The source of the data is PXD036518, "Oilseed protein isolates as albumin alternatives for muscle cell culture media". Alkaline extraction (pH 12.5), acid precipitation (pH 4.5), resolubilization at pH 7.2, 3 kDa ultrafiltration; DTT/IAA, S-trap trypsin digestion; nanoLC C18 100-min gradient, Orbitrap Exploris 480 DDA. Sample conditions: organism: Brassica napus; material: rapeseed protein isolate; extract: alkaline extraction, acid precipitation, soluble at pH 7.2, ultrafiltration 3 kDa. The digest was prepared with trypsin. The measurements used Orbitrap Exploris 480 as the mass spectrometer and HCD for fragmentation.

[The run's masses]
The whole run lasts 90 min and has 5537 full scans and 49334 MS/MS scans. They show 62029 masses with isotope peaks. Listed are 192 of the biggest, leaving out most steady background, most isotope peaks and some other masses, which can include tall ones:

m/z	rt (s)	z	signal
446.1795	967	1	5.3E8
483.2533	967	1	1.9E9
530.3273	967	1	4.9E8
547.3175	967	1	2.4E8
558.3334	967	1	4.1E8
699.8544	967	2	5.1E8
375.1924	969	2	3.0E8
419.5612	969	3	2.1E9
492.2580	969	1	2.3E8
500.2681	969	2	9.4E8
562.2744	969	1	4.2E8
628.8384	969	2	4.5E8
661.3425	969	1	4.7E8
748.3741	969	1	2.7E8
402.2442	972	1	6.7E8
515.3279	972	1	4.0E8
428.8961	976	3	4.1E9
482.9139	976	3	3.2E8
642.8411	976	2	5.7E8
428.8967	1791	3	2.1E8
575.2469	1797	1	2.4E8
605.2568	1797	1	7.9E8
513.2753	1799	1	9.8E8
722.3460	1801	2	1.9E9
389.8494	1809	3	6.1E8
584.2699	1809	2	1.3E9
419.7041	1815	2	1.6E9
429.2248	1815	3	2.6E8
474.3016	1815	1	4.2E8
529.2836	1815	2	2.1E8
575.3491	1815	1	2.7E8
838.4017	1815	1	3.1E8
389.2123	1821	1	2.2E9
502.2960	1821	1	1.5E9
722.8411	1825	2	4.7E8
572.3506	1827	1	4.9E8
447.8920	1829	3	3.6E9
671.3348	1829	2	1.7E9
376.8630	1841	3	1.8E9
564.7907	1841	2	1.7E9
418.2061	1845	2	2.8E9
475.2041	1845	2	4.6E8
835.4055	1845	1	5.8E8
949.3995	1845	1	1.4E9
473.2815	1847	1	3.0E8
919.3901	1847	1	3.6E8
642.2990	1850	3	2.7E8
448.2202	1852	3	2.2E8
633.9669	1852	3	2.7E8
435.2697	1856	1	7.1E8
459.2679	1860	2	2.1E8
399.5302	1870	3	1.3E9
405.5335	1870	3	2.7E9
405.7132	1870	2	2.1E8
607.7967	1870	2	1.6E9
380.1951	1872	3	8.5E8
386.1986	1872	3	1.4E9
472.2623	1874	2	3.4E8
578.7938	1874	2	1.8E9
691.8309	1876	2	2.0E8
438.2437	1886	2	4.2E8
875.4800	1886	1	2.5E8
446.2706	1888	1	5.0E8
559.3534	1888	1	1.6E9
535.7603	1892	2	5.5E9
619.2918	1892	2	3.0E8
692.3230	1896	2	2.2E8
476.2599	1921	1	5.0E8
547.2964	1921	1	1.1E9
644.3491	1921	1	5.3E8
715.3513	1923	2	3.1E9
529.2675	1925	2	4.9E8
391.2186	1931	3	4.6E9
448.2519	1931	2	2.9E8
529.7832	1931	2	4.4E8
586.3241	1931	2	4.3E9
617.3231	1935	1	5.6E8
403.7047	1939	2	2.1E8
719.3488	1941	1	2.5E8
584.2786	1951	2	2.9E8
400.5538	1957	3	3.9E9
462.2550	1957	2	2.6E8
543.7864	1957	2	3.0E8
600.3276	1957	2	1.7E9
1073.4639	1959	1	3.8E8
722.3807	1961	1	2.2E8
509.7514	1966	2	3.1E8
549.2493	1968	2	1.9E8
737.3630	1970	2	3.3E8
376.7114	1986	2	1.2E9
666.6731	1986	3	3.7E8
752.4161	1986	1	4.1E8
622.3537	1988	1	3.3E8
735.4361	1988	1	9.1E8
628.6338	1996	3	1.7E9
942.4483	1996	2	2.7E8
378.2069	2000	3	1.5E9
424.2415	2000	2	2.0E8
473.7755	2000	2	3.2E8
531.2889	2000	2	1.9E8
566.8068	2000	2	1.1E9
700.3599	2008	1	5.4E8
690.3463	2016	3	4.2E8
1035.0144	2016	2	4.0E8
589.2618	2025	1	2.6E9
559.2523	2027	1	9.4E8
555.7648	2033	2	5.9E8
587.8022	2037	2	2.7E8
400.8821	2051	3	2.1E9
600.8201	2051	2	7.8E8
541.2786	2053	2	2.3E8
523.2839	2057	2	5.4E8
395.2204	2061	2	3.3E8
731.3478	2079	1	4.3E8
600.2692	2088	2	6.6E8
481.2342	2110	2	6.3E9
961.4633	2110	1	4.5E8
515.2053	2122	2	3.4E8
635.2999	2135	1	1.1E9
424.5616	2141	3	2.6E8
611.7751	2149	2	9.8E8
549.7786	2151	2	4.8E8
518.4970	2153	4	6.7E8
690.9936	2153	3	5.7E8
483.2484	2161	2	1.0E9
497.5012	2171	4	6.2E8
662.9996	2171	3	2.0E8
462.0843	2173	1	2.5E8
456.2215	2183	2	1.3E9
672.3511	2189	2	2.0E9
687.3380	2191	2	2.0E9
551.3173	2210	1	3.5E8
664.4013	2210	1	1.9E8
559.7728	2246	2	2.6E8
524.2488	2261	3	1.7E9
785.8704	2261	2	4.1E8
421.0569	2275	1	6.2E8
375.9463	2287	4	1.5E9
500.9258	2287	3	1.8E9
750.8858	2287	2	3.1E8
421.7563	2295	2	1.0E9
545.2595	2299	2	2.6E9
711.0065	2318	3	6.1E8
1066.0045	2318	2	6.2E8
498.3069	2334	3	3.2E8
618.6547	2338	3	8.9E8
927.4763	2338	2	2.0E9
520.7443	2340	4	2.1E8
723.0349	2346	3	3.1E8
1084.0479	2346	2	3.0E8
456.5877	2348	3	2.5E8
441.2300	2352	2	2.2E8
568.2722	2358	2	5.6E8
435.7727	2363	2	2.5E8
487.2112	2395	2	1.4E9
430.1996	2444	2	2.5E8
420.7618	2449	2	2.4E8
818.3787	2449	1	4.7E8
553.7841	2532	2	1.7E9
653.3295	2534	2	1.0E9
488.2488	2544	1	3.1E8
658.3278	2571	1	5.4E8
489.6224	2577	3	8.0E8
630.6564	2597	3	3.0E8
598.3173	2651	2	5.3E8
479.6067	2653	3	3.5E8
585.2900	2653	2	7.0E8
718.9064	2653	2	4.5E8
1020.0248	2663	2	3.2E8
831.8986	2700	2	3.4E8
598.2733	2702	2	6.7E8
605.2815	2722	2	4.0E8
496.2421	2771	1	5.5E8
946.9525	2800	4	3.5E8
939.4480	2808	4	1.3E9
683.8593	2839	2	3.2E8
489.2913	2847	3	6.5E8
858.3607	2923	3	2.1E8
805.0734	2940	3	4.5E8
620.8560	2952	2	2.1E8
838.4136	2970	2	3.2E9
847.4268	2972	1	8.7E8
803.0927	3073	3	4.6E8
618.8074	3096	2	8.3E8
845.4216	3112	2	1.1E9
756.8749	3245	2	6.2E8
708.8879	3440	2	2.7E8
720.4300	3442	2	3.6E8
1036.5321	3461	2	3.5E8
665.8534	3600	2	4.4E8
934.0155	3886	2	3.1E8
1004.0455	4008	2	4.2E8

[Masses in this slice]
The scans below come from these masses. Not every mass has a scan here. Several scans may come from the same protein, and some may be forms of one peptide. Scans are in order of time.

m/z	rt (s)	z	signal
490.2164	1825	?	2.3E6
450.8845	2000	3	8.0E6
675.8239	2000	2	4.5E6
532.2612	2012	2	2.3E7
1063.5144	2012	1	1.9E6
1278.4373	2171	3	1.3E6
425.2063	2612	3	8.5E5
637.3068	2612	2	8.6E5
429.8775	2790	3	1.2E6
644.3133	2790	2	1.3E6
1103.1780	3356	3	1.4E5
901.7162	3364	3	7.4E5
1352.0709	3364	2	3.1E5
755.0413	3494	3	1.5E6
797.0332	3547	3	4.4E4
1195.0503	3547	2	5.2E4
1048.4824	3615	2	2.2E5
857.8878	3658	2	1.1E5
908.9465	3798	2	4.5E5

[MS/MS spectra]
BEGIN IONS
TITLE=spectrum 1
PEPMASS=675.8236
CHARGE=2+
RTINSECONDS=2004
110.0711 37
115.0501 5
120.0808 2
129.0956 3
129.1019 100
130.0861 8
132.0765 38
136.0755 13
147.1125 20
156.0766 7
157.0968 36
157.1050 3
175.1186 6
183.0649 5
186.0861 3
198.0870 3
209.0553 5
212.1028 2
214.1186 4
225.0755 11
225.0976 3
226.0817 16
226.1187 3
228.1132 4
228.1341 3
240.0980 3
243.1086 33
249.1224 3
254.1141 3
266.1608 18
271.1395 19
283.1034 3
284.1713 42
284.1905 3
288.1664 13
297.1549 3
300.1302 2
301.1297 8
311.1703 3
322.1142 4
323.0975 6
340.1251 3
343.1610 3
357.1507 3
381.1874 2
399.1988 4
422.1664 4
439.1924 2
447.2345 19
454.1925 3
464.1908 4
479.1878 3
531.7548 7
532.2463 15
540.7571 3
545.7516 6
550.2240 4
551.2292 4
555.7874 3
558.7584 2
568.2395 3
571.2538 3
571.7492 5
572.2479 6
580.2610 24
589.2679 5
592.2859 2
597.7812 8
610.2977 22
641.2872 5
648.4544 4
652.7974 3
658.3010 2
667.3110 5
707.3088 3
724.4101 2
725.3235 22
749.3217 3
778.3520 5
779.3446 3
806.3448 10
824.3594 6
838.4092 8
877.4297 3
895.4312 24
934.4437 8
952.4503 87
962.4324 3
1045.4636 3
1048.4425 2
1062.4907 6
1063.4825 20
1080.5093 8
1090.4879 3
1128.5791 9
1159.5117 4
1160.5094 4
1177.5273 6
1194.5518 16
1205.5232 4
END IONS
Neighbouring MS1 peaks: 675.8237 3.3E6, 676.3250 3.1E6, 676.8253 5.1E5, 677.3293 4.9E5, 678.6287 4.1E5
Peak labels: 110.0711 -> Imm-H, 115.0501 -> int. GG, 129.1019 -> a2, 130.0861 -> y1-NH3, 136.0755 -> Imm-Y, 147.1125 -> y1, 157.0968 -> b2, 186.0861 -> int. QG, 214.1186 -> int. VN, 228.1341 -> int. GGL, 243.1086 -> int. NQ, 254.1141 -> b3-NH3, 266.1608 -> y2-H2O, 271.1395 -> b3, 284.1713 -> y2, 300.1302 -> int. NQG, 301.1297 -> int. YH, 343.1610 -> int. GGLD, 357.1507 -> int. NQGG, 381.1874 -> b4-H2O, 399.1988 -> b4, 439.1924 -> b5-NH3, 447.2345 -> y3, 464.1908 -> int. YYH, 531.7548 -> y9-H2O^2, 532.2463 -> y9-NH3^2, 540.7571 -> y9^2, 589.2679 -> y10-NH3^2, 592.2859 -> y4-H2O, 597.7812 -> y10^2, 610.2977 -> y4, 667.3110 -> precursor-NH3^2, 707.3088 -> y5-H2O, 725.3235 -> y5, 838.4092 -> y6, 895.4312 -> y7, 934.4437 -> y8-H2O, 952.4503 -> y8, 1062.4907 -> y9-H2O, 1063.4825 -> y9-NH3, 1080.5093 -> y9, 1177.5273 -> y10-NH3, 1194.5518 -> y10
Top hit: GVNQGGLDYYHK (prob. 0.99)

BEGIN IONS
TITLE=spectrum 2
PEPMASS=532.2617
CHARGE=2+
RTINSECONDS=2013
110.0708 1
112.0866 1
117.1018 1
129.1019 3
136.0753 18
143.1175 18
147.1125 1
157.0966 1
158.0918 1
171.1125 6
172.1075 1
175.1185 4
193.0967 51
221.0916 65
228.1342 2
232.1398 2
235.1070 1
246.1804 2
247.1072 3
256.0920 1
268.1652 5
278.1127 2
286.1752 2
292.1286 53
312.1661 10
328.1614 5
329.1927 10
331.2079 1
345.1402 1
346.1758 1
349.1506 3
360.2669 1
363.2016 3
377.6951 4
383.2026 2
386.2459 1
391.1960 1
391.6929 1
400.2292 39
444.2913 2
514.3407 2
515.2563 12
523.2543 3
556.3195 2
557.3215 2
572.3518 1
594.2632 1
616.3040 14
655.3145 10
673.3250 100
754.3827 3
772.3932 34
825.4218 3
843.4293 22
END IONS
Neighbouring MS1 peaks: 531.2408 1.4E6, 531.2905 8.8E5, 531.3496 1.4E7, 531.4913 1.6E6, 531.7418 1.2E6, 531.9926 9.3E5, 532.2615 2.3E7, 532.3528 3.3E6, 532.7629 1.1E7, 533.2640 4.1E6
Peak labels: 112.0866 -> Imm-R-NH3, 129.1019 -> int. VG-CO, 136.0753 -> Imm-Y, 143.1175 -> int. AV-CO, 157.0966 -> int. VG, 158.0918 -> y1-NH3, 171.1125 -> int. AV, 175.1185 -> y1, 193.0967 -> a2, 221.0916 -> b2, 228.1342 -> int. AVG, 232.1398 -> y2, 235.1070 -> int. YA, 292.1286 -> b3, 312.1661 -> y3-NH3, 328.1614 -> y7-H2O^2, 329.1927 -> y3, 345.1402 -> int. GTDA, 363.2016 -> a4, 377.6951 -> y8-H2O^2, 383.2026 -> y4-NH3, 391.1960 -> b4, 400.2292 -> y4, 515.2563 -> y5, 523.2543 -> precursor-H2O^2, 616.3040 -> y6, 655.3145 -> y7-H2O, 673.3250 -> y7, 754.3827 -> y8-H2O, 772.3932 -> y8, 825.4218 -> y9-H2O, 843.4293 -> y9
Top hit: GYAVGTDAPGR (prob. 0.99)

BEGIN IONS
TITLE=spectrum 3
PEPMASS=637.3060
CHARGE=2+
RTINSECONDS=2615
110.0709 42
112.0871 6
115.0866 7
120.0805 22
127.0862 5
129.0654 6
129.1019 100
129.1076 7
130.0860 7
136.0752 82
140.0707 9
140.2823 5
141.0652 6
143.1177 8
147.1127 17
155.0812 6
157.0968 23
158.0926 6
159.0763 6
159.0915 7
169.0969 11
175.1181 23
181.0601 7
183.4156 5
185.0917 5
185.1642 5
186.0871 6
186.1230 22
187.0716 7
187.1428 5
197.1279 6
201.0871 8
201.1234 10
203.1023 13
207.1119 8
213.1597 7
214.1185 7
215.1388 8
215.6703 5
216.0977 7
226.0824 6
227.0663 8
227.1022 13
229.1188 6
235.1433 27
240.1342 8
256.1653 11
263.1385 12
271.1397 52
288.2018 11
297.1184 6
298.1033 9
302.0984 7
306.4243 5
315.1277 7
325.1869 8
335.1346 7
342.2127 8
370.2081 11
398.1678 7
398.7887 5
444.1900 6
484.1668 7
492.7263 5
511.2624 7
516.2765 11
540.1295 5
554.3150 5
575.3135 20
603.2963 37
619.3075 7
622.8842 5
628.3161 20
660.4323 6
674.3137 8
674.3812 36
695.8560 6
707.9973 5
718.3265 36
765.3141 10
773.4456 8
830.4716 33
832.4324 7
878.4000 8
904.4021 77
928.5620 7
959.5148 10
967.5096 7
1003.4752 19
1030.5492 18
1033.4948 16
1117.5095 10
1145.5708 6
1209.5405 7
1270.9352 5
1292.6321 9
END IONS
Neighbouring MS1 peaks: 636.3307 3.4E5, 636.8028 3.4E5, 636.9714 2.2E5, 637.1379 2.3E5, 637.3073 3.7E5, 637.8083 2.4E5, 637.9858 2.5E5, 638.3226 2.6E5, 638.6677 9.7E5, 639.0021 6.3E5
Peak labels: 110.0709 -> Imm-H, 112.0871 -> Imm-R-NH3, 120.0805 -> Imm-F, 129.1019 -> a2, 157.0968 -> b2, 158.0926 -> y1-NH3, 159.0915 -> Imm-W, 175.1181 -> y1, 271.1397 -> b3, 342.2127 -> a4, 370.2081 -> b4, 444.1900 -> y7-NH3^2, 603.2963 -> y5, 718.3265 -> y6, 904.4021 -> y7, 1003.4752 -> y8, 1117.5095 -> y9
Top hit: GVNVWDGFSHR (prob. 0.99)
Probably mixed in: QDAEGVVSAELR (2+), giving 288.2018 -> y2, 315.1277 -> b3, 575.3135 -> y5, 674.3812 -> y6, 773.4456 -> y7, 830.4716 -> y8, 959.5148 -> y9, 1030.5492 -> y10, 1145.5708 -> y11

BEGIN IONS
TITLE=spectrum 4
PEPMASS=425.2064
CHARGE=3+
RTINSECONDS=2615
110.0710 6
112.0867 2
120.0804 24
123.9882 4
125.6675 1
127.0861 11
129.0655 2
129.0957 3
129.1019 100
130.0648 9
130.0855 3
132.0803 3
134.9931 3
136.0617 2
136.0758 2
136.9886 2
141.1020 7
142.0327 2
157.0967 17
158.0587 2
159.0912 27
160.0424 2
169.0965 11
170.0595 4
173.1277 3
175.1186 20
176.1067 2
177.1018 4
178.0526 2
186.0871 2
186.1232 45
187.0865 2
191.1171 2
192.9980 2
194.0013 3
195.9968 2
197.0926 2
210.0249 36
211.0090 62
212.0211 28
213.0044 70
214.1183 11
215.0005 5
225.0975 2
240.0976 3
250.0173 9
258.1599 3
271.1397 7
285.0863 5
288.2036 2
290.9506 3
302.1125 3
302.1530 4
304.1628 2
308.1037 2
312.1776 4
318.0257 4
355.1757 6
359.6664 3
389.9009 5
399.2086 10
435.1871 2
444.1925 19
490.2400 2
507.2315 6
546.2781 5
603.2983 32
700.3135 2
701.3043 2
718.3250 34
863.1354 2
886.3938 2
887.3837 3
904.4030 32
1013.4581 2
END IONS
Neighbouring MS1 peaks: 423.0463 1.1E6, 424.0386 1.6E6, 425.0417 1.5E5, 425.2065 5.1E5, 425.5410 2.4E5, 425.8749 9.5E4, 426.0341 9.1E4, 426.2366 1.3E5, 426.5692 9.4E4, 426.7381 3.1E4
Same neutral mass as scan 3, in a different charge state and at about the same time. The peaks in common include that scan's b2, b3, y1, y5, y6 and y7.
Peak labels: 110.0710 -> Imm-H, 112.0867 -> Imm-R-NH3, 120.0804 -> Imm-F, 129.1019 -> a2, 157.0967 -> b2, 159.0912 -> Imm-W, 175.1186 -> y1, 186.1232 -> int. VN-CO, 214.1183 -> int. VN, 225.0975 -> int. SH, 271.1397 -> b3, 302.1125 -> int. WD, 302.1530 -> y5^2, 312.1776 -> y2, 359.6664 -> y6^2, 399.2086 -> y3, 444.1925 -> y7-NH3^2, 546.2781 -> y4, 603.2983 -> y5, 700.3135 -> y6-H2O, 701.3043 -> y6-NH3, 718.3250 -> y6, 886.3938 -> y7-H2O, 887.3837 -> y7-NH3, 904.4030 -> y7
Top hit: GVNVWDGFSHR (prob. 0.99)

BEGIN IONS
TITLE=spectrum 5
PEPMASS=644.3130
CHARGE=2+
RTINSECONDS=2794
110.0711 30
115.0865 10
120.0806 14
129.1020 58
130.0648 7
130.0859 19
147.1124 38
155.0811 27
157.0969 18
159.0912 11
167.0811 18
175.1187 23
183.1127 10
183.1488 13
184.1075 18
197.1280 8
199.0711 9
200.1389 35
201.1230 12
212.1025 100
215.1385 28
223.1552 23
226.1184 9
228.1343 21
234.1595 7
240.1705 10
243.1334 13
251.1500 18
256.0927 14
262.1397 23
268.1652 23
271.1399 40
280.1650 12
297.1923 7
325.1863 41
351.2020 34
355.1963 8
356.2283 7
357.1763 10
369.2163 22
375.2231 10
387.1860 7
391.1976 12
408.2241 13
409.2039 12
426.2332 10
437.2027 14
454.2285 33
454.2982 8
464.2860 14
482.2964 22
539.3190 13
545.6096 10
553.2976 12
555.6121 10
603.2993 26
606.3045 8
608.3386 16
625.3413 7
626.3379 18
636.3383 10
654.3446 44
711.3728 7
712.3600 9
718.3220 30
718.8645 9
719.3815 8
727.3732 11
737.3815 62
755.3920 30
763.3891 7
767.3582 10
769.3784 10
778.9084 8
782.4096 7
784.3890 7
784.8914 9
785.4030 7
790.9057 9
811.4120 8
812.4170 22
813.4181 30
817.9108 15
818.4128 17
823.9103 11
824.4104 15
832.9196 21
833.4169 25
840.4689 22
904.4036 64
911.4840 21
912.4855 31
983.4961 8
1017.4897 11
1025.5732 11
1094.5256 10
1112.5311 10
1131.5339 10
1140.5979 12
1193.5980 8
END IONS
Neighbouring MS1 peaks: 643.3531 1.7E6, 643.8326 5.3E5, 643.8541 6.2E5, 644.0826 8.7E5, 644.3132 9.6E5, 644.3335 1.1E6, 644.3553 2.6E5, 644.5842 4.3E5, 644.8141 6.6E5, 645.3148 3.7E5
Peak labels: 110.0711 -> Imm-H, 120.0806 -> Imm-F, 129.1020 -> a2, 157.0969 -> b2, 159.0912 -> Imm-W, 175.1187 -> y1, 271.1399 -> b3, 603.2993 -> y5, 718.3220 -> y6, 904.4036 -> y7, 1017.4897 -> y8, 1131.5339 -> y9
Top hit: GVNIWDGFSHR (prob. 0.99)

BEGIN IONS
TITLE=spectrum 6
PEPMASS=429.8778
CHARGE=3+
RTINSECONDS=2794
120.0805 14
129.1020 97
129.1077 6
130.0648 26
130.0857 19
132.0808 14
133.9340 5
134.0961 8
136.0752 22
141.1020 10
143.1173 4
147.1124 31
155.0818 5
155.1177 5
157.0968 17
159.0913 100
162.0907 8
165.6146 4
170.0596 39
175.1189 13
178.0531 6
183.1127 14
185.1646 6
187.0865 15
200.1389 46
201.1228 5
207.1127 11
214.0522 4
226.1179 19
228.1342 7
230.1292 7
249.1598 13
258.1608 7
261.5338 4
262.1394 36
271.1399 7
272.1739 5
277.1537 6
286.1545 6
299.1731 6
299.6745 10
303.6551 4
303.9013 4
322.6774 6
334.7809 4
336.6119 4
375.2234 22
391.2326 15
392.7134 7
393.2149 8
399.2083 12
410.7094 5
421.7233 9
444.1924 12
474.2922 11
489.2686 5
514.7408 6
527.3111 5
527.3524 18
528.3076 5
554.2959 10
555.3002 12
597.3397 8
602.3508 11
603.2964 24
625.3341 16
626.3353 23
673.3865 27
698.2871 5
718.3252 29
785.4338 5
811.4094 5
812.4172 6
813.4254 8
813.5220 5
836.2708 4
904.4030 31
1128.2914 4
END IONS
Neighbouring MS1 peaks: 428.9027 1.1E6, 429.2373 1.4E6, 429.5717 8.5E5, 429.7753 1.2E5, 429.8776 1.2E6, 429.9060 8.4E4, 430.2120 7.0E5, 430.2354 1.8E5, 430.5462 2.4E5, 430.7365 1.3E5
The same neutral mass as scan 5, at another charge and at about the same time. The peaks in common include that scan's b2, b3, y1, y5, y6 and y7.
Peak labels: 120.0805 -> Imm-F, 129.1020 -> a2, 157.0968 -> b2, 159.0913 -> Imm-W, 175.1189 -> y1, 271.1399 -> b3, 399.2083 -> y3, 444.1924 -> y7-NH3^2, 603.2964 -> y5, 718.3252 -> y6, 904.4030 -> y7
Top hit: GVNIWDGFSHR (prob. 0.90)

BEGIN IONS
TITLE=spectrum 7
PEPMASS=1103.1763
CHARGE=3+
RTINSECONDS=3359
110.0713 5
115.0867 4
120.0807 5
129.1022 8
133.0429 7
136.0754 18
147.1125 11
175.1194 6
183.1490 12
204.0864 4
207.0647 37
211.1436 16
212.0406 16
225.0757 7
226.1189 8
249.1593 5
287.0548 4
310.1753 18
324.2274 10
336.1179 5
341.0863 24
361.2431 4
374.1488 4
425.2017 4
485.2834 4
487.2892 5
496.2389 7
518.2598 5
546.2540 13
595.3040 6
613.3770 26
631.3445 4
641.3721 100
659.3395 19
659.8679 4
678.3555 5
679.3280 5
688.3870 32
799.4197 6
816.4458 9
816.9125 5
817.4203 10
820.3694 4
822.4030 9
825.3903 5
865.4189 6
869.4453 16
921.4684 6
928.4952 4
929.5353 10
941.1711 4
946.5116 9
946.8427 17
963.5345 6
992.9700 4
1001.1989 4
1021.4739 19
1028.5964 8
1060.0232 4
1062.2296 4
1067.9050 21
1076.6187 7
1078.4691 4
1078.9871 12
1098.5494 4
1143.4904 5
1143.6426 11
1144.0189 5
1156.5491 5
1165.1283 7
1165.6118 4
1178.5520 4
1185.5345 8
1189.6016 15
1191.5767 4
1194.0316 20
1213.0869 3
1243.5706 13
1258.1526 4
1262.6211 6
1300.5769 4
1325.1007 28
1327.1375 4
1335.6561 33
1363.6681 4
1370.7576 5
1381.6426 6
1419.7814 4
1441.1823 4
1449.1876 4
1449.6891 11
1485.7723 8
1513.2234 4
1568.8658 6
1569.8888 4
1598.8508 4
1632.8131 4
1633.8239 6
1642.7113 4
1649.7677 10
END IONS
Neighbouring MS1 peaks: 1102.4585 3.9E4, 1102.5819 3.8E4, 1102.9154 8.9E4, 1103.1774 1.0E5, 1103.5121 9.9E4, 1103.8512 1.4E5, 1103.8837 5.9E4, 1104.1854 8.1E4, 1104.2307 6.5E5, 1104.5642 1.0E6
Peak labels: 120.0807 -> Imm-F, 129.1022 -> y1-H2O, 136.0754 -> Imm-Y, 147.1125 -> y1, 310.1753 -> y2, 324.2274 -> int. PLI, 336.1179 -> b3, 425.2017 -> y3, 487.2892 -> int. PLIY, 496.2389 -> y4, 518.2598 -> a5, 546.2540 -> b5, 595.3040 -> y10-H2O^2, 631.3445 -> a6, 659.3395 -> b6, 822.4030 -> b7, 825.3903 -> y14^2, 921.4684 -> b8, 992.9700 -> y17^2, 1021.4739 -> y18^2, 1078.9871 -> y19^2, 1189.6016 -> y10-H2O, 1194.0316 -> y21^2, 1243.5706 -> y22^2, 1325.1007 -> y23^2, 1381.6426 -> y24^2, 1649.7677 -> y14
Top hit: YGDPLIYVTEN[Deamidated]GFSTPSEENREQAIADYK (prob. 0.98)

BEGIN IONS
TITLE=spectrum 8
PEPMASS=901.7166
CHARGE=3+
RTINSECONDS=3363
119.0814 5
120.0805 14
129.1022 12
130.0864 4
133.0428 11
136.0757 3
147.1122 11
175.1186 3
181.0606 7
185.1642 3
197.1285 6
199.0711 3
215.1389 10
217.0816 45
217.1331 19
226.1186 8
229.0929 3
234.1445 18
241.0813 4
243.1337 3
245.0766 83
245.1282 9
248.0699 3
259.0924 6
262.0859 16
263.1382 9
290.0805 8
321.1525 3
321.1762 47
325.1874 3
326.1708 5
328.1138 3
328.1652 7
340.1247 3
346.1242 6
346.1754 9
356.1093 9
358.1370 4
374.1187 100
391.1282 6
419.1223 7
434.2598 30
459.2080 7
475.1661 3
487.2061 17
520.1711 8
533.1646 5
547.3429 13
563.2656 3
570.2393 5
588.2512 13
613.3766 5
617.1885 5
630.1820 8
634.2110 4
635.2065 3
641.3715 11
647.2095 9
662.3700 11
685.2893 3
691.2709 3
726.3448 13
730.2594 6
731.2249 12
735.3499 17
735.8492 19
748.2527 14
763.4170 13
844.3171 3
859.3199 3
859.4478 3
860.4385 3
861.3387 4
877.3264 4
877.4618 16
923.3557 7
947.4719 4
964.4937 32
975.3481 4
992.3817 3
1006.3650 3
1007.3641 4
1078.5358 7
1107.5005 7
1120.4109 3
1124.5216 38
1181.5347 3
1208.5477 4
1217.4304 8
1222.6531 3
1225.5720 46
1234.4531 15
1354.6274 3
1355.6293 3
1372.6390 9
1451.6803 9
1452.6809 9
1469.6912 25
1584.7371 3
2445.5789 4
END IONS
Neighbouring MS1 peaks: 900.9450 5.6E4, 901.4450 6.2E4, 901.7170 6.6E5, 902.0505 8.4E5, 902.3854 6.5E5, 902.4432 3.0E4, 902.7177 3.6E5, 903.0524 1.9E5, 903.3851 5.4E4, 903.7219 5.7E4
Peak labels: 120.0805 -> Imm-F, 129.1022 -> y1-H2O, 130.0864 -> y1-NH3, 133.0428 -> Imm-C(cam), 147.1122 -> y1, 197.1285 -> int. IT-H2O, 215.1389 -> int. IT, 217.0816 -> a2, 217.1331 -> int. PF-CO, 229.0929 -> int. NN, 234.1445 -> y2, 241.0813 -> int. EE-H2O, 243.1337 -> int. EI, 245.0766 -> b2, 245.1282 -> int. PF, 248.0699 -> int. C[Carbamidomethyl]S, 259.0924 -> int. EE, 262.0859 -> int. TC[Carbamidomethyl], 290.0805 -> int. C[Carbamidomethyl]E, 321.1762 -> y3, 328.1652 -> int. PFT-H2O, 340.1247 -> int. ENN-H2O, 346.1242 -> a3, 346.1754 -> int. PFT, 356.1093 -> b3-H2O, 358.1370 -> int. ENN, 374.1187 -> b3, 391.1282 -> int. TC[Carbamidomethyl]E, 419.1223 -> int. C[Carbamidomethyl]EE, 434.2598 -> y4, 459.2080 -> a4, 487.2061 -> b4, 520.1711 -> int. TC[Carbamidomethyl]EE, 533.1646 -> int. C[Carbamidomethyl]EEN, 547.3429 -> y5, 570.2393 -> b5-H2O, 588.2512 -> b5, 662.3700 -> y6, 726.3448 -> y13-H2O^2, 735.3499 -> y13^2, 735.8492 -> y13^2 isotope, 763.4170 -> y7, 859.3199 -> b7-H2O, 859.4478 -> y8-H2O, 860.4385 -> y8-NH3, 877.3264 -> b7, 877.4618 -> y8, 947.4719 -> y9-NH3, 964.4937 -> y9, 1006.3650 -> b8, 1007.3641 -> b8 isotope, 1107.5005 -> y10-NH3, 1120.4109 -> b9, 1124.5216 -> y10, 1208.5477 -> y11-NH3, 1217.4304 -> b10-NH3, 1225.5720 -> y11, 1234.4531 -> b10, 1354.6274 -> y12-H2O, 1355.6293 -> y12-H2O isotope, 1372.6390 -> y12, 1451.6803 -> y13-H2O, 1452.6809 -> y13-H2O isotope, 1469.6912 -> y13
Top hit: DEEITC[Carbamidomethyl]EENNPFTC[Carbamidomethyl]SNTDILSSK (prob. 0.99)

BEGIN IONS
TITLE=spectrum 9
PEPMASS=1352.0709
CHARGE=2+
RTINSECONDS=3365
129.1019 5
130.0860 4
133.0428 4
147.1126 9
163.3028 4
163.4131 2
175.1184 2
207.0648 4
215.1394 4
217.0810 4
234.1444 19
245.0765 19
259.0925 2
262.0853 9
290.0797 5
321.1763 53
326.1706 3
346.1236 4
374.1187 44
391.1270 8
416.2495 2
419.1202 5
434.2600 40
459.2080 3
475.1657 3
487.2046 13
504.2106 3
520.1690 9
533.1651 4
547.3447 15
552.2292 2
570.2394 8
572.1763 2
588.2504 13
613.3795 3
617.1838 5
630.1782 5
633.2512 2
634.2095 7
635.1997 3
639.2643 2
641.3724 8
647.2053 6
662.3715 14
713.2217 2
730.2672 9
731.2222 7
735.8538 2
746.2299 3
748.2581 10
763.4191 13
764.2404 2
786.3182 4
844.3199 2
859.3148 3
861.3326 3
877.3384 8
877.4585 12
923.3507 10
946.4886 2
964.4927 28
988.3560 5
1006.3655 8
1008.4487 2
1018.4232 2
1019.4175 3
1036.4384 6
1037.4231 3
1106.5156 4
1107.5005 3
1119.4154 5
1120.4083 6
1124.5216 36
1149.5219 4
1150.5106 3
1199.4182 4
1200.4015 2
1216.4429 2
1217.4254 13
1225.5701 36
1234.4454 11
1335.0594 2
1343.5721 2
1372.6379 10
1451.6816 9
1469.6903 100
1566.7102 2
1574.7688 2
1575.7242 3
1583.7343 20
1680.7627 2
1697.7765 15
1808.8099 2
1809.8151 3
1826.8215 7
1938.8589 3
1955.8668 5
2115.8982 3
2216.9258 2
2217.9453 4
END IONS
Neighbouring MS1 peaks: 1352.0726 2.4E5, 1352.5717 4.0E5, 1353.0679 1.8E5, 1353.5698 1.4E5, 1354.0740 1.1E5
The same neutral mass as scan 8, at another charge and at about the same time. Shared peaks include that scan's y6, y7, y8, y9, y10, y11, y12 and y13.
Peak labels: 129.1019 -> y1-H2O, 130.0860 -> y1-NH3, 133.0428 -> Imm-C(cam), 147.1126 -> y1, 215.1394 -> int. IT, 217.0810 -> a2, 234.1444 -> y2, 245.0765 -> b2, 259.0925 -> int. EE, 262.0853 -> int. TC[Carbamidomethyl], 290.0797 -> int. C[Carbamidomethyl]E, 321.1763 -> y3, 346.1236 -> a3, 374.1187 -> b3, 391.1270 -> int. TC[Carbamidomethyl]E, 416.2495 -> y4-H2O, 419.1202 -> int. C[Carbamidomethyl]EE, 434.2600 -> y4, 459.2080 -> a4, 487.2046 -> b4, 504.2106 -> int. EITC[Carbamidomethyl], 520.1690 -> int. TC[Carbamidomethyl]EE, 533.1651 -> int. C[Carbamidomethyl]EEN, 547.3447 -> y5, 570.2394 -> b5-H2O, 588.2504 -> b5, 662.3715 -> y6, 730.2672 -> b6-H2O, 763.4191 -> y7, 859.3148 -> b7-H2O, 877.4585 -> y8, 946.4886 -> y9-H2O, 964.4927 -> y9, 988.3560 -> b8-H2O, 1006.3655 -> b8, 1106.5156 -> y10-H2O, 1107.5005 -> y10-NH3, 1120.4083 -> b9, 1124.5216 -> y10, 1216.4429 -> b10-H2O, 1217.4254 -> b10-NH3, 1225.5701 -> y11, 1234.4454 -> b10, 1372.6379 -> y12, 1451.6816 -> y13-H2O, 1469.6903 -> y13, 1566.7102 -> y14-NH3, 1583.7343 -> y14, 1680.7627 -> y15-NH3, 1697.7765 -> y15, 1808.8099 -> y16-H2O, 1809.8151 -> y16-H2O isotope, 1826.8215 -> y16, 1955.8668 -> y17, 2115.8982 -> y18, 2216.9258 -> y19, 2217.9453 -> y19 isotope
Top hit: DEEITC[Carbamidomethyl]EENNPFTC[Carbamidomethyl]SNTDILSSK (prob. 0.99)

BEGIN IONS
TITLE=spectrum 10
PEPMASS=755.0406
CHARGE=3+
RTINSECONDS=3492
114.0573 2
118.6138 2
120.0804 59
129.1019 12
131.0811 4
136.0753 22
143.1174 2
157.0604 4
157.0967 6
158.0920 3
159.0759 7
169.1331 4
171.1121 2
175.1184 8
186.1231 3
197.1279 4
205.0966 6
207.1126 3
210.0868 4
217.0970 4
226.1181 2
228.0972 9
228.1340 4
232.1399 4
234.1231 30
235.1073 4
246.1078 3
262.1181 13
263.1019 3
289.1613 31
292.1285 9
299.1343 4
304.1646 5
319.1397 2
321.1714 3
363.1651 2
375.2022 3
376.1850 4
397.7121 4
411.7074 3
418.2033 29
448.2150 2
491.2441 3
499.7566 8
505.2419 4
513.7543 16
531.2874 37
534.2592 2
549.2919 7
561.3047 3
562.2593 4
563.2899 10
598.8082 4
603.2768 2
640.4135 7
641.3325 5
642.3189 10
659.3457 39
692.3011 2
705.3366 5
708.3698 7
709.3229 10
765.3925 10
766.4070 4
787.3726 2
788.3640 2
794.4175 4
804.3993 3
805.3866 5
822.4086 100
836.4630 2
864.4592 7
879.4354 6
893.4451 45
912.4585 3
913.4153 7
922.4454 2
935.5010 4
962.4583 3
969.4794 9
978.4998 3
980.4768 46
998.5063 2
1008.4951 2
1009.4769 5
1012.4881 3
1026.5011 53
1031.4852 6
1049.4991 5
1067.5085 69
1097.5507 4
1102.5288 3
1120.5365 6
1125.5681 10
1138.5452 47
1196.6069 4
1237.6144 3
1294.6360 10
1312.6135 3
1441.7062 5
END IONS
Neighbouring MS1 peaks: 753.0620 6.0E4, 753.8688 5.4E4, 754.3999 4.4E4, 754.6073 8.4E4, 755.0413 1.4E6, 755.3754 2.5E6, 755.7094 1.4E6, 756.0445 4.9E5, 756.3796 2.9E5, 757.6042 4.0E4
Peak labels: 120.0804 -> Imm-F, 129.1019 -> int. GV-CO, 131.0811 -> int. AS-CO, 136.0753 -> Imm-Y, 143.1174 -> int. VA-CO, 157.0967 -> int. GV, 158.0920 -> y1-NH3, 159.0759 -> int. AS, 171.1121 -> int. VA, 175.1184 -> y1, 186.1231 -> int. GK, 205.0966 -> int. FG, 207.1126 -> int. AY-CO, 228.0972 -> int. ASS-H2O, 228.1340 -> int. GVA, 232.1399 -> y2, 234.1231 -> a2, 235.1073 -> int. AY, 246.1078 -> int. ASS, 262.1181 -> b2, 263.1019 -> int. DF, 289.1613 -> y3, 292.1285 -> int. YQ, 304.1646 -> int. FGV, 319.1397 -> b3, 321.1714 -> y6-H2O^2, 363.1651 -> int. AYQ, 375.2022 -> int. FGVA, 376.1850 -> int. DFI, 411.7074 -> b7^2, 418.2033 -> y4, 448.2150 -> int. FGKD, 505.2419 -> b9-NH3^2, 513.7543 -> b9^2, 531.2874 -> y5, 534.2592 -> y10^2, 562.2593 -> b5, 563.2899 -> b10^2, 598.8082 -> b11^2, 641.3325 -> y6-H2O, 642.3189 -> b12^2, 659.3457 -> y6, 692.3011 -> b6-NH3, 709.3229 -> b6, 794.4175 -> a7, 804.3993 -> b7-H2O, 805.3866 -> b7-NH3, 822.4086 -> b7, 893.4451 -> y8, 962.4583 -> y9-H2O, 969.4794 -> b8, 980.4768 -> y9, 998.5063 -> a9, 1008.4951 -> b9-H2O, 1009.4769 -> b9-NH3, 1026.5011 -> b9, 1049.4991 -> y10-H2O, 1067.5085 -> y10, 1120.5365 -> y11-H2O, 1125.5681 -> b10, 1138.5452 -> y11, 1196.6069 -> b11, 1237.6144 -> y12, 1294.6360 -> y13, 1441.7062 -> b14
Top hit: NFGKDFIFGVASSAYQIEGGR (prob. 0.50); alternatively NFGKDFLFGVASSAYQIEGGR (prob. 0.50)
Leucine and isoleucine cannot be told apart here.

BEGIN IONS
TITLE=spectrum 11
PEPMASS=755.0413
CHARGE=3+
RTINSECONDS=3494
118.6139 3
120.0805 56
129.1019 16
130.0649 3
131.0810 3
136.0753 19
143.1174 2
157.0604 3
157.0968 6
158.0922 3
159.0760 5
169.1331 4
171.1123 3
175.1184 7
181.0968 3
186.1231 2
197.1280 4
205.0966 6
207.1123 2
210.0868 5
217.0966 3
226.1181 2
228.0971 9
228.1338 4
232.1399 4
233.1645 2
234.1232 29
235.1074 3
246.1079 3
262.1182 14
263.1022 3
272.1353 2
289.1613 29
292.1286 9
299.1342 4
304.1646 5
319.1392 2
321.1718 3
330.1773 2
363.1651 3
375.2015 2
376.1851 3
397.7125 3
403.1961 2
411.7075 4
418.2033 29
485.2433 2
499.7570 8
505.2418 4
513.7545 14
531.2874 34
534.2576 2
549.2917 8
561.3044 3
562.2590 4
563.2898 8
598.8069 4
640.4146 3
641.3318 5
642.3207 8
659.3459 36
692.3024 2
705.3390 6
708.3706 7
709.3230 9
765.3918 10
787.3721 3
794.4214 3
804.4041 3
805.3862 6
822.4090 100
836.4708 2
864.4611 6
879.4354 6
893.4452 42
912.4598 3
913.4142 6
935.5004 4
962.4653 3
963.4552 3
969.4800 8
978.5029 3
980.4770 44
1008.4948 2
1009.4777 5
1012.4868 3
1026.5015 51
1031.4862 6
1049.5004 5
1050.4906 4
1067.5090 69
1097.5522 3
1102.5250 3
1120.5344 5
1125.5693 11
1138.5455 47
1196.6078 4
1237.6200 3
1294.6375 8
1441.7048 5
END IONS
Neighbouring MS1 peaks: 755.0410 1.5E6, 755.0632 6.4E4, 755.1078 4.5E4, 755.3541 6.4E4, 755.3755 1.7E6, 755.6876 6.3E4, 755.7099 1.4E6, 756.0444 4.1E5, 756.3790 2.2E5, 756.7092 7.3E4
Peak labels: 120.0805 -> Imm-F, 129.1019 -> int. GV-CO, 131.0810 -> int. AS-CO, 136.0753 -> Imm-Y, 143.1174 -> int. VA-CO, 157.0968 -> int. GV, 158.0922 -> y1-NH3, 159.0760 -> int. AS, 171.1123 -> int. VA, 175.1184 -> y1, 186.1231 -> int. GK, 205.0966 -> int. FG, 207.1123 -> int. AY-CO, 228.0971 -> int. ASS-H2O, 228.1338 -> int. GVA, 232.1399 -> y2, 234.1232 -> a2, 235.1074 -> int. AY, 246.1079 -> int. ASS, 262.1182 -> b2, 263.1022 -> int. DF, 272.1353 -> y3-NH3, 289.1613 -> y3, 292.1286 -> int. YQ, 304.1646 -> int. FGV, 319.1392 -> b3, 321.1718 -> y6-H2O^2, 330.1773 -> y6^2, 363.1651 -> int. AYQ, 375.2015 -> int. FGVA, 376.1851 -> int. DFI, 403.1961 -> b7-NH3^2, 411.7075 -> b7^2, 418.2033 -> y4, 485.2433 -> b8^2, 505.2418 -> b9-NH3^2, 513.7545 -> b9^2, 531.2874 -> y5, 534.2576 -> y10^2, 562.2590 -> b5, 563.2898 -> b10^2, 598.8069 -> b11^2, 641.3318 -> y6-H2O, 642.3207 -> b12^2, 659.3459 -> y6, 692.3024 -> b6-NH3, 709.3230 -> b6, 794.4214 -> a7, 804.4041 -> b7-H2O, 805.3862 -> b7-NH3, 822.4090 -> b7, 893.4452 -> y8, 962.4653 -> y9-H2O, 963.4552 -> y9-NH3, 969.4800 -> b8, 980.4770 -> y9, 1008.4948 -> b9-H2O, 1009.4777 -> b9-NH3, 1026.5015 -> b9, 1049.5004 -> y10-H2O, 1050.4906 -> y10-NH3, 1067.5090 -> y10, 1120.5344 -> y11-H2O, 1125.5693 -> b10, 1138.5455 -> y11, 1196.6078 -> b11, 1237.6200 -> y12, 1294.6375 -> y13, 1441.7048 -> b14
Top hit: NFGKDFIFGVASSAYQIEGGR (prob. 0.50); alternatively NFGKDFLFGVASSAYQIEGGR (prob. 0.50)
Leucine and isoleucine cannot be told apart here.

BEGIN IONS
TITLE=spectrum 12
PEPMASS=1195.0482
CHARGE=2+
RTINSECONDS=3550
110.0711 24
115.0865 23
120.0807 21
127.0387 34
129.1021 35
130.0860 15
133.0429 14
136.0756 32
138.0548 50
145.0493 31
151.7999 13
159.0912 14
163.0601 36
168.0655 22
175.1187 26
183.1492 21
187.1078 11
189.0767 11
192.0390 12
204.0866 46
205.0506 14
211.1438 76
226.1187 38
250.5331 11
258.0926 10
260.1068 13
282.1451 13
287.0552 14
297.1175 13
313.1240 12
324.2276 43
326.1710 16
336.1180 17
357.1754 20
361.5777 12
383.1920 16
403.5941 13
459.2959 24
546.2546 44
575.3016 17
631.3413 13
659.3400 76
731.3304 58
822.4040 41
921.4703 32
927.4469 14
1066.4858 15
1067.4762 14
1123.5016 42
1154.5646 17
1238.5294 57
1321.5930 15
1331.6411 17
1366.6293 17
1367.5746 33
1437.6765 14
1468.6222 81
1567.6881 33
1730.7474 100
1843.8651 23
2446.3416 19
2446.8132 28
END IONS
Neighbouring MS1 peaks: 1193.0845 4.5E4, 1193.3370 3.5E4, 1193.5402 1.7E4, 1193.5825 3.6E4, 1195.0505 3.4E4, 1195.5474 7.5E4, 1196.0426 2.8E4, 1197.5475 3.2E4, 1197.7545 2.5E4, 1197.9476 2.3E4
Compared with scan 7, the neutral mass is about 918.43 Da lighter. The peaks in common include that scan's b3, b5, b6, b7 and b8. Moved by the same mass: scan 7's y14 to 731.3304 (y6 here).
Peak labels: 120.0807 -> Imm-F, 136.0756 -> Imm-Y, 175.1187 -> y1, 183.1492 -> int. PL-CO, 211.1438 -> int. PL, 324.2276 -> int. PLI, 326.1710 -> int. DPL, 336.1180 -> b3, 383.1920 -> int. GDPL, 546.2546 -> b5, 631.3413 -> a6, 659.3400 -> b6, 731.3304 -> y6, 822.4040 -> b7, 921.4703 -> b8, 1066.4858 -> y9, 1123.5016 -> y10, 1238.5294 -> y11, 1367.5746 -> y12, 1468.6222 -> y13, 1567.6881 -> y14, 1730.7474 -> y15
Top hit: YGDPLIYVTEN[Deamidated]GFSTPSEENR (prob. 0.99)

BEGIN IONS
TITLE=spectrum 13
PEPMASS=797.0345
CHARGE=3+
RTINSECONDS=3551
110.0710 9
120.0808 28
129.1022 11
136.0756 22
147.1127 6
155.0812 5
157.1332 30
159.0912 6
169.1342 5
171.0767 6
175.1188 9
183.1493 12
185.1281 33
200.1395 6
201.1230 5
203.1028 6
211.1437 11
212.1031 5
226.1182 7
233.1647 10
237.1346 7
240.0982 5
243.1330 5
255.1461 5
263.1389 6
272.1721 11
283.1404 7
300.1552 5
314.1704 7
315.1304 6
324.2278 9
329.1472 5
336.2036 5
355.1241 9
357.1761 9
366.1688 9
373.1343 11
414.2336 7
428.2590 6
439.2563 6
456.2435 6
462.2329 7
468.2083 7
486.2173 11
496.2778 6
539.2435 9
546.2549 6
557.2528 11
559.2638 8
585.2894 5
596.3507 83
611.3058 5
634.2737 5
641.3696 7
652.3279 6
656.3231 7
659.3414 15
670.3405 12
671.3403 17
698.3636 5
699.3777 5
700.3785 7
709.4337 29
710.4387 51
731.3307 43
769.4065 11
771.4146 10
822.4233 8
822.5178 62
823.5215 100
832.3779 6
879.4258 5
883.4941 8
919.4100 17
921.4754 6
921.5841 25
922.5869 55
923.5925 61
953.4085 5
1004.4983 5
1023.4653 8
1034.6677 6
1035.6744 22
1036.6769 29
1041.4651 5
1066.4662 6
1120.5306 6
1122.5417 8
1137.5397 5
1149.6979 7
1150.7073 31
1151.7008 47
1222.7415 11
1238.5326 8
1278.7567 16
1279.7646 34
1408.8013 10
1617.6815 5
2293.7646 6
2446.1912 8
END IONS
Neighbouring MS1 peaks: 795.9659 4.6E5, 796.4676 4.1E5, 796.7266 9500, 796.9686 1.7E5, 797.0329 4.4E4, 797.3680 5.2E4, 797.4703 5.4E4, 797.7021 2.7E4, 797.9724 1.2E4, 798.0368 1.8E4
Same neutral mass as scan 12, in a different charge state and at about the same time. The peaks in common include scan 12's b5, b6, b8, y1, y6 and y11.
Peak labels: 120.0808 -> Imm-F, 136.0756 -> Imm-Y, 175.1188 -> y1, 366.1688 -> y6^2, 546.2549 -> b5, 634.2737 -> y5, 659.3414 -> b6, 731.3307 -> y6, 832.3779 -> y7, 919.4100 -> y8, 921.4754 -> b8, 1004.4983 -> b9-H2O, 1238.5326 -> y11
Top hit: YGDPLIYVTEN[Deamidated]GFSTPSEENR (prob. 0.85); alternatively YGDPLIYVTENGFSTPSEENR isolated at M+1 (prob. 0.05)
Deamidation and a 13C precursor both add about 1 Da.

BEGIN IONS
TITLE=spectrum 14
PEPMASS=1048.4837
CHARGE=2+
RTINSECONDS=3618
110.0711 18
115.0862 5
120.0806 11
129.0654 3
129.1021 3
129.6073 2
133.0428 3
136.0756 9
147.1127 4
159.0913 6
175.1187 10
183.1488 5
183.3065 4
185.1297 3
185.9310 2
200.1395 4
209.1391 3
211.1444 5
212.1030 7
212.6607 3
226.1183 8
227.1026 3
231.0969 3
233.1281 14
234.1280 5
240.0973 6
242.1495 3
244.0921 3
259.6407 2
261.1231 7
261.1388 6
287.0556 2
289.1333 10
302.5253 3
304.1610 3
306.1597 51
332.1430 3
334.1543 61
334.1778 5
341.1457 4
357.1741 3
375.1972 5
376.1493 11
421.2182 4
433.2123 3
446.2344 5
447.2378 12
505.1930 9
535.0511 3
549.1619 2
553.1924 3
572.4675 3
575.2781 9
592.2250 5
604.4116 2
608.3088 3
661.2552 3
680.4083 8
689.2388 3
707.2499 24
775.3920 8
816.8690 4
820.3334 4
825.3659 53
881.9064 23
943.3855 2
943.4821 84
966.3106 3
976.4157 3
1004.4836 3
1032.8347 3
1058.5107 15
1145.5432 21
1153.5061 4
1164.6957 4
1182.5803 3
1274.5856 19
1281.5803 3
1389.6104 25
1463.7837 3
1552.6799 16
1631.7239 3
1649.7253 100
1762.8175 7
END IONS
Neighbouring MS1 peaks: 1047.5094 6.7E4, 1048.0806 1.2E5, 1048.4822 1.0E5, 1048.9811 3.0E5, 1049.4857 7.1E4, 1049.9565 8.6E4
Peak labels: 120.0806 -> Imm-F, 136.0756 -> Imm-Y, 159.0913 -> Imm-W, 175.1187 -> y1, 183.1488 -> int. LP-CO, 211.1444 -> int. LP, 233.1281 -> int. PY-CO, 261.1231 -> int. PY, 304.1610 -> y2, 306.1597 -> a2, 334.1543 -> b2, 375.1972 -> y3, 376.1493 -> int. PYD, 446.2344 -> y4, 447.2378 -> b3, 505.1930 -> int. PYDE, 575.2781 -> y5, 592.2250 -> int. PYDES, 707.2499 -> int. PYDESD, 775.3920 -> y7, 825.3659 -> y15^2, 881.9064 -> y16^2, 943.4821 -> y9, 1058.5107 -> y10, 1145.5432 -> y11, 1274.5856 -> y12, 1389.6104 -> y13, 1552.6799 -> y14, 1631.7239 -> y15-H2O, 1649.7253 -> y15, 1762.8175 -> y16
Top hit: WFLPYDESDPASIEAAER (prob. 0.99)

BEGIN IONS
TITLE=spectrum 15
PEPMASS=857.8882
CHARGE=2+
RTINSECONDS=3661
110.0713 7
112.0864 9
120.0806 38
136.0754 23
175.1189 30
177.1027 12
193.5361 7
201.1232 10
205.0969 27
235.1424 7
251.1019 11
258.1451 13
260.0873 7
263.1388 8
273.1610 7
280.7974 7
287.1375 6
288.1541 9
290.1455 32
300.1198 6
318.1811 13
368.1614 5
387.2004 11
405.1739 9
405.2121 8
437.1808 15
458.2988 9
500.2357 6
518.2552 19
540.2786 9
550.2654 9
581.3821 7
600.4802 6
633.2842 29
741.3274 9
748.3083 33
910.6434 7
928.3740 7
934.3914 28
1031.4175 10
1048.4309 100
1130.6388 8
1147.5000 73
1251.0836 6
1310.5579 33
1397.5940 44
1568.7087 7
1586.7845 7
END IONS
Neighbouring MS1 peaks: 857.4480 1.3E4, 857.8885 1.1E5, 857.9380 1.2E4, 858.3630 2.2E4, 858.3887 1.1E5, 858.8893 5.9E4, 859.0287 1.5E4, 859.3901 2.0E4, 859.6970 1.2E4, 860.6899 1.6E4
Peak labels: 112.0864 -> Imm-R-NH3, 120.0806 -> Imm-F, 136.0754 -> Imm-Y, 175.1189 -> y1, 177.1027 -> a2, 201.1232 -> int. LS, 205.0969 -> b2, 235.1424 -> int. YV-CO, 251.1019 -> int. SY, 258.1451 -> int. GLS, 263.1388 -> int. YV, 290.1455 -> y2, 318.1811 -> b3, 387.2004 -> b4-H2O, 405.1739 -> y3, 405.2121 -> b4, 518.2552 -> y4, 550.2654 -> b5-H2O, 633.2842 -> y5, 748.3083 -> y6, 934.3914 -> y7, 1048.4309 -> y8, 1147.5000 -> y9, 1310.5579 -> y10, 1397.5940 -> y11
Top hit: FGLSYVNWDDLDDR (prob. 0.99)

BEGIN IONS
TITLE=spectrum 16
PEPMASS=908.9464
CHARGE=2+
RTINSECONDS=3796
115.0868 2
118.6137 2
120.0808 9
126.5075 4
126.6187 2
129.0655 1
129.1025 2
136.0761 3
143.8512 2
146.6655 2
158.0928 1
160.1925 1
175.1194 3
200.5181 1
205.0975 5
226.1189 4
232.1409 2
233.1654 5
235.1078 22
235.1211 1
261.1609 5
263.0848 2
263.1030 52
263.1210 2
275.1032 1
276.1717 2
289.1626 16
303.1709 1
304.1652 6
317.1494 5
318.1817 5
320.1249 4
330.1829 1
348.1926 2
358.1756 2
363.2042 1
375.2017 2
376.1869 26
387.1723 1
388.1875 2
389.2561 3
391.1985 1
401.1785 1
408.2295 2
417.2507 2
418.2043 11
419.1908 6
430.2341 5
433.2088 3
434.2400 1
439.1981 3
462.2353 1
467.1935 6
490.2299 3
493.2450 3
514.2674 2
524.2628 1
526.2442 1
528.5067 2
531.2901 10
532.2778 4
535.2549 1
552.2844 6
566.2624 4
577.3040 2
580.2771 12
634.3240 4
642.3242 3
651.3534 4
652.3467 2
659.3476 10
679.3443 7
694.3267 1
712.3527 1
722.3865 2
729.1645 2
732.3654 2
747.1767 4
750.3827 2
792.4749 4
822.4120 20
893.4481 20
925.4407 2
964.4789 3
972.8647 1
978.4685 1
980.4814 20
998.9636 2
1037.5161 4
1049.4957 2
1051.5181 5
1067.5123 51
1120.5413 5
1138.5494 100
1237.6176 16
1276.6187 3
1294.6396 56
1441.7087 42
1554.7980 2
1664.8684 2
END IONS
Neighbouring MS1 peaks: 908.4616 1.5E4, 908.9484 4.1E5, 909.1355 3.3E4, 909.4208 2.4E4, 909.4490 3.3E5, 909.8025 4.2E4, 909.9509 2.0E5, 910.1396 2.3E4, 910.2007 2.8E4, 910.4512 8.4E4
Peak labels: 120.0808 -> Imm-F, 136.0761 -> Imm-Y, 158.0928 -> y1-NH3, 175.1194 -> y1, 205.0975 -> int. FG, 232.1409 -> y2, 233.1654 -> int. FI-CO, 235.1078 -> a2, 261.1609 -> int. FI, 263.1030 -> b2, 289.1626 -> y3, 304.1652 -> int. FGV, 318.1817 -> int. IFG, 348.1926 -> a3, 358.1756 -> b3-H2O, 375.2017 -> int. FGVA, 376.1869 -> b3, 401.1785 -> y4-NH3, 408.2295 -> int. FIF, 417.2507 -> int. IFGV, 418.2043 -> y4, 514.2674 -> y5-NH3, 531.2901 -> y5, 552.2844 -> a5, 580.2771 -> b5, 642.3242 -> y6-NH3, 651.3534 -> a6, 659.3476 -> y6, 679.3443 -> b6, 712.3527 -> y14-H2O^2, 722.3865 -> a7, 732.3654 -> b7-H2O, 750.3827 -> b7, 822.4120 -> y7, 893.4481 -> y8, 980.4814 -> y9, 1049.4957 -> y10-H2O, 1067.5123 -> y10, 1120.5413 -> y11-H2O, 1138.5494 -> y11, 1237.6176 -> y12, 1276.6187 -> y13-H2O, 1294.6396 -> y13, 1441.7087 -> y14, 1554.7980 -> y15
Top hit: DFIFGVASSAYQIEGGR (prob. 0.50); alternatively DFLFGVASSAYQIEGGR (prob. 0.50)
Leucine and isoleucine cannot be told apart here.

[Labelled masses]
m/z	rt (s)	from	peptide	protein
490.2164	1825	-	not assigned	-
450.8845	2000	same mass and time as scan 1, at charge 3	GVNQGGLDYYHK	Myrosinase (Q00326)
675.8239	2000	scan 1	GVNQGGLDYYHK	Myrosinase (Q00326)
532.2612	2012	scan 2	GYAVGTDAPGR	a variant or close relative of Myrosinase (Q00326)
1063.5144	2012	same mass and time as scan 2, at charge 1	GYAVGTDAPGR	a variant or close relative of Myrosinase (Q00326)
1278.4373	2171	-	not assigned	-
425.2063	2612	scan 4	GVNVWDGFSHR	Myrosinase (Q00326)
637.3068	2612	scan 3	GVNVWDGFSHR	Myrosinase (Q00326)
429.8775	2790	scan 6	GVNIWDGFSHR	a variant or close relative of Myrosinase (Q00326)
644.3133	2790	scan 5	GVNIWDGFSHR	a variant or close relative of Myrosinase (Q00326)
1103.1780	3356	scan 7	YGDPLIYVTEN[Deamidated]GFSTPSEENREQAIADYK	a variant or close relative of Myrosinase (Q00326)
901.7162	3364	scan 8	DEEITC[Carbamidomethyl]EENNPFTC[Carbamidomethyl]SNTDILSSK	Myrosinase (Q00326)
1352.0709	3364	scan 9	DEEITC[Carbamidomethyl]EENNPFTC[Carbamidomethyl]SNTDILSSK	Myrosinase (Q00326)
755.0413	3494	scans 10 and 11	NFGKDFIFGVASSAYQIEGGR (I or L uncertain)	Myrosinase (Q00326)
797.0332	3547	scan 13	YGDPLIYVTEN[Deamidated]GFSTPSEENR	a variant or close relative of Myrosinase (Q00326)
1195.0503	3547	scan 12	YGDPLIYVTEN[Deamidated]GFSTPSEENR	a variant or close relative of Myrosinase (Q00326)
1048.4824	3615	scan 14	WFLPYDESDPASIEAAER	a variant or close relative of Myrosinase (Q00326)
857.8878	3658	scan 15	FGLSYVNWDDLDDR	a variant or close relative of Myrosinase (Q00326)
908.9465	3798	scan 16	DFIFGVASSAYQIEGGR (I or L uncertain)	Myrosinase (Q00326)

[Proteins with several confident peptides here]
- Scans 1, 2, 3, 4, 5, 6, 7, 8, 9, 10, 11, 12, 13, 14, 15 and 16: 11 peptides of Myrosinase (Q00326) or of its close relatives.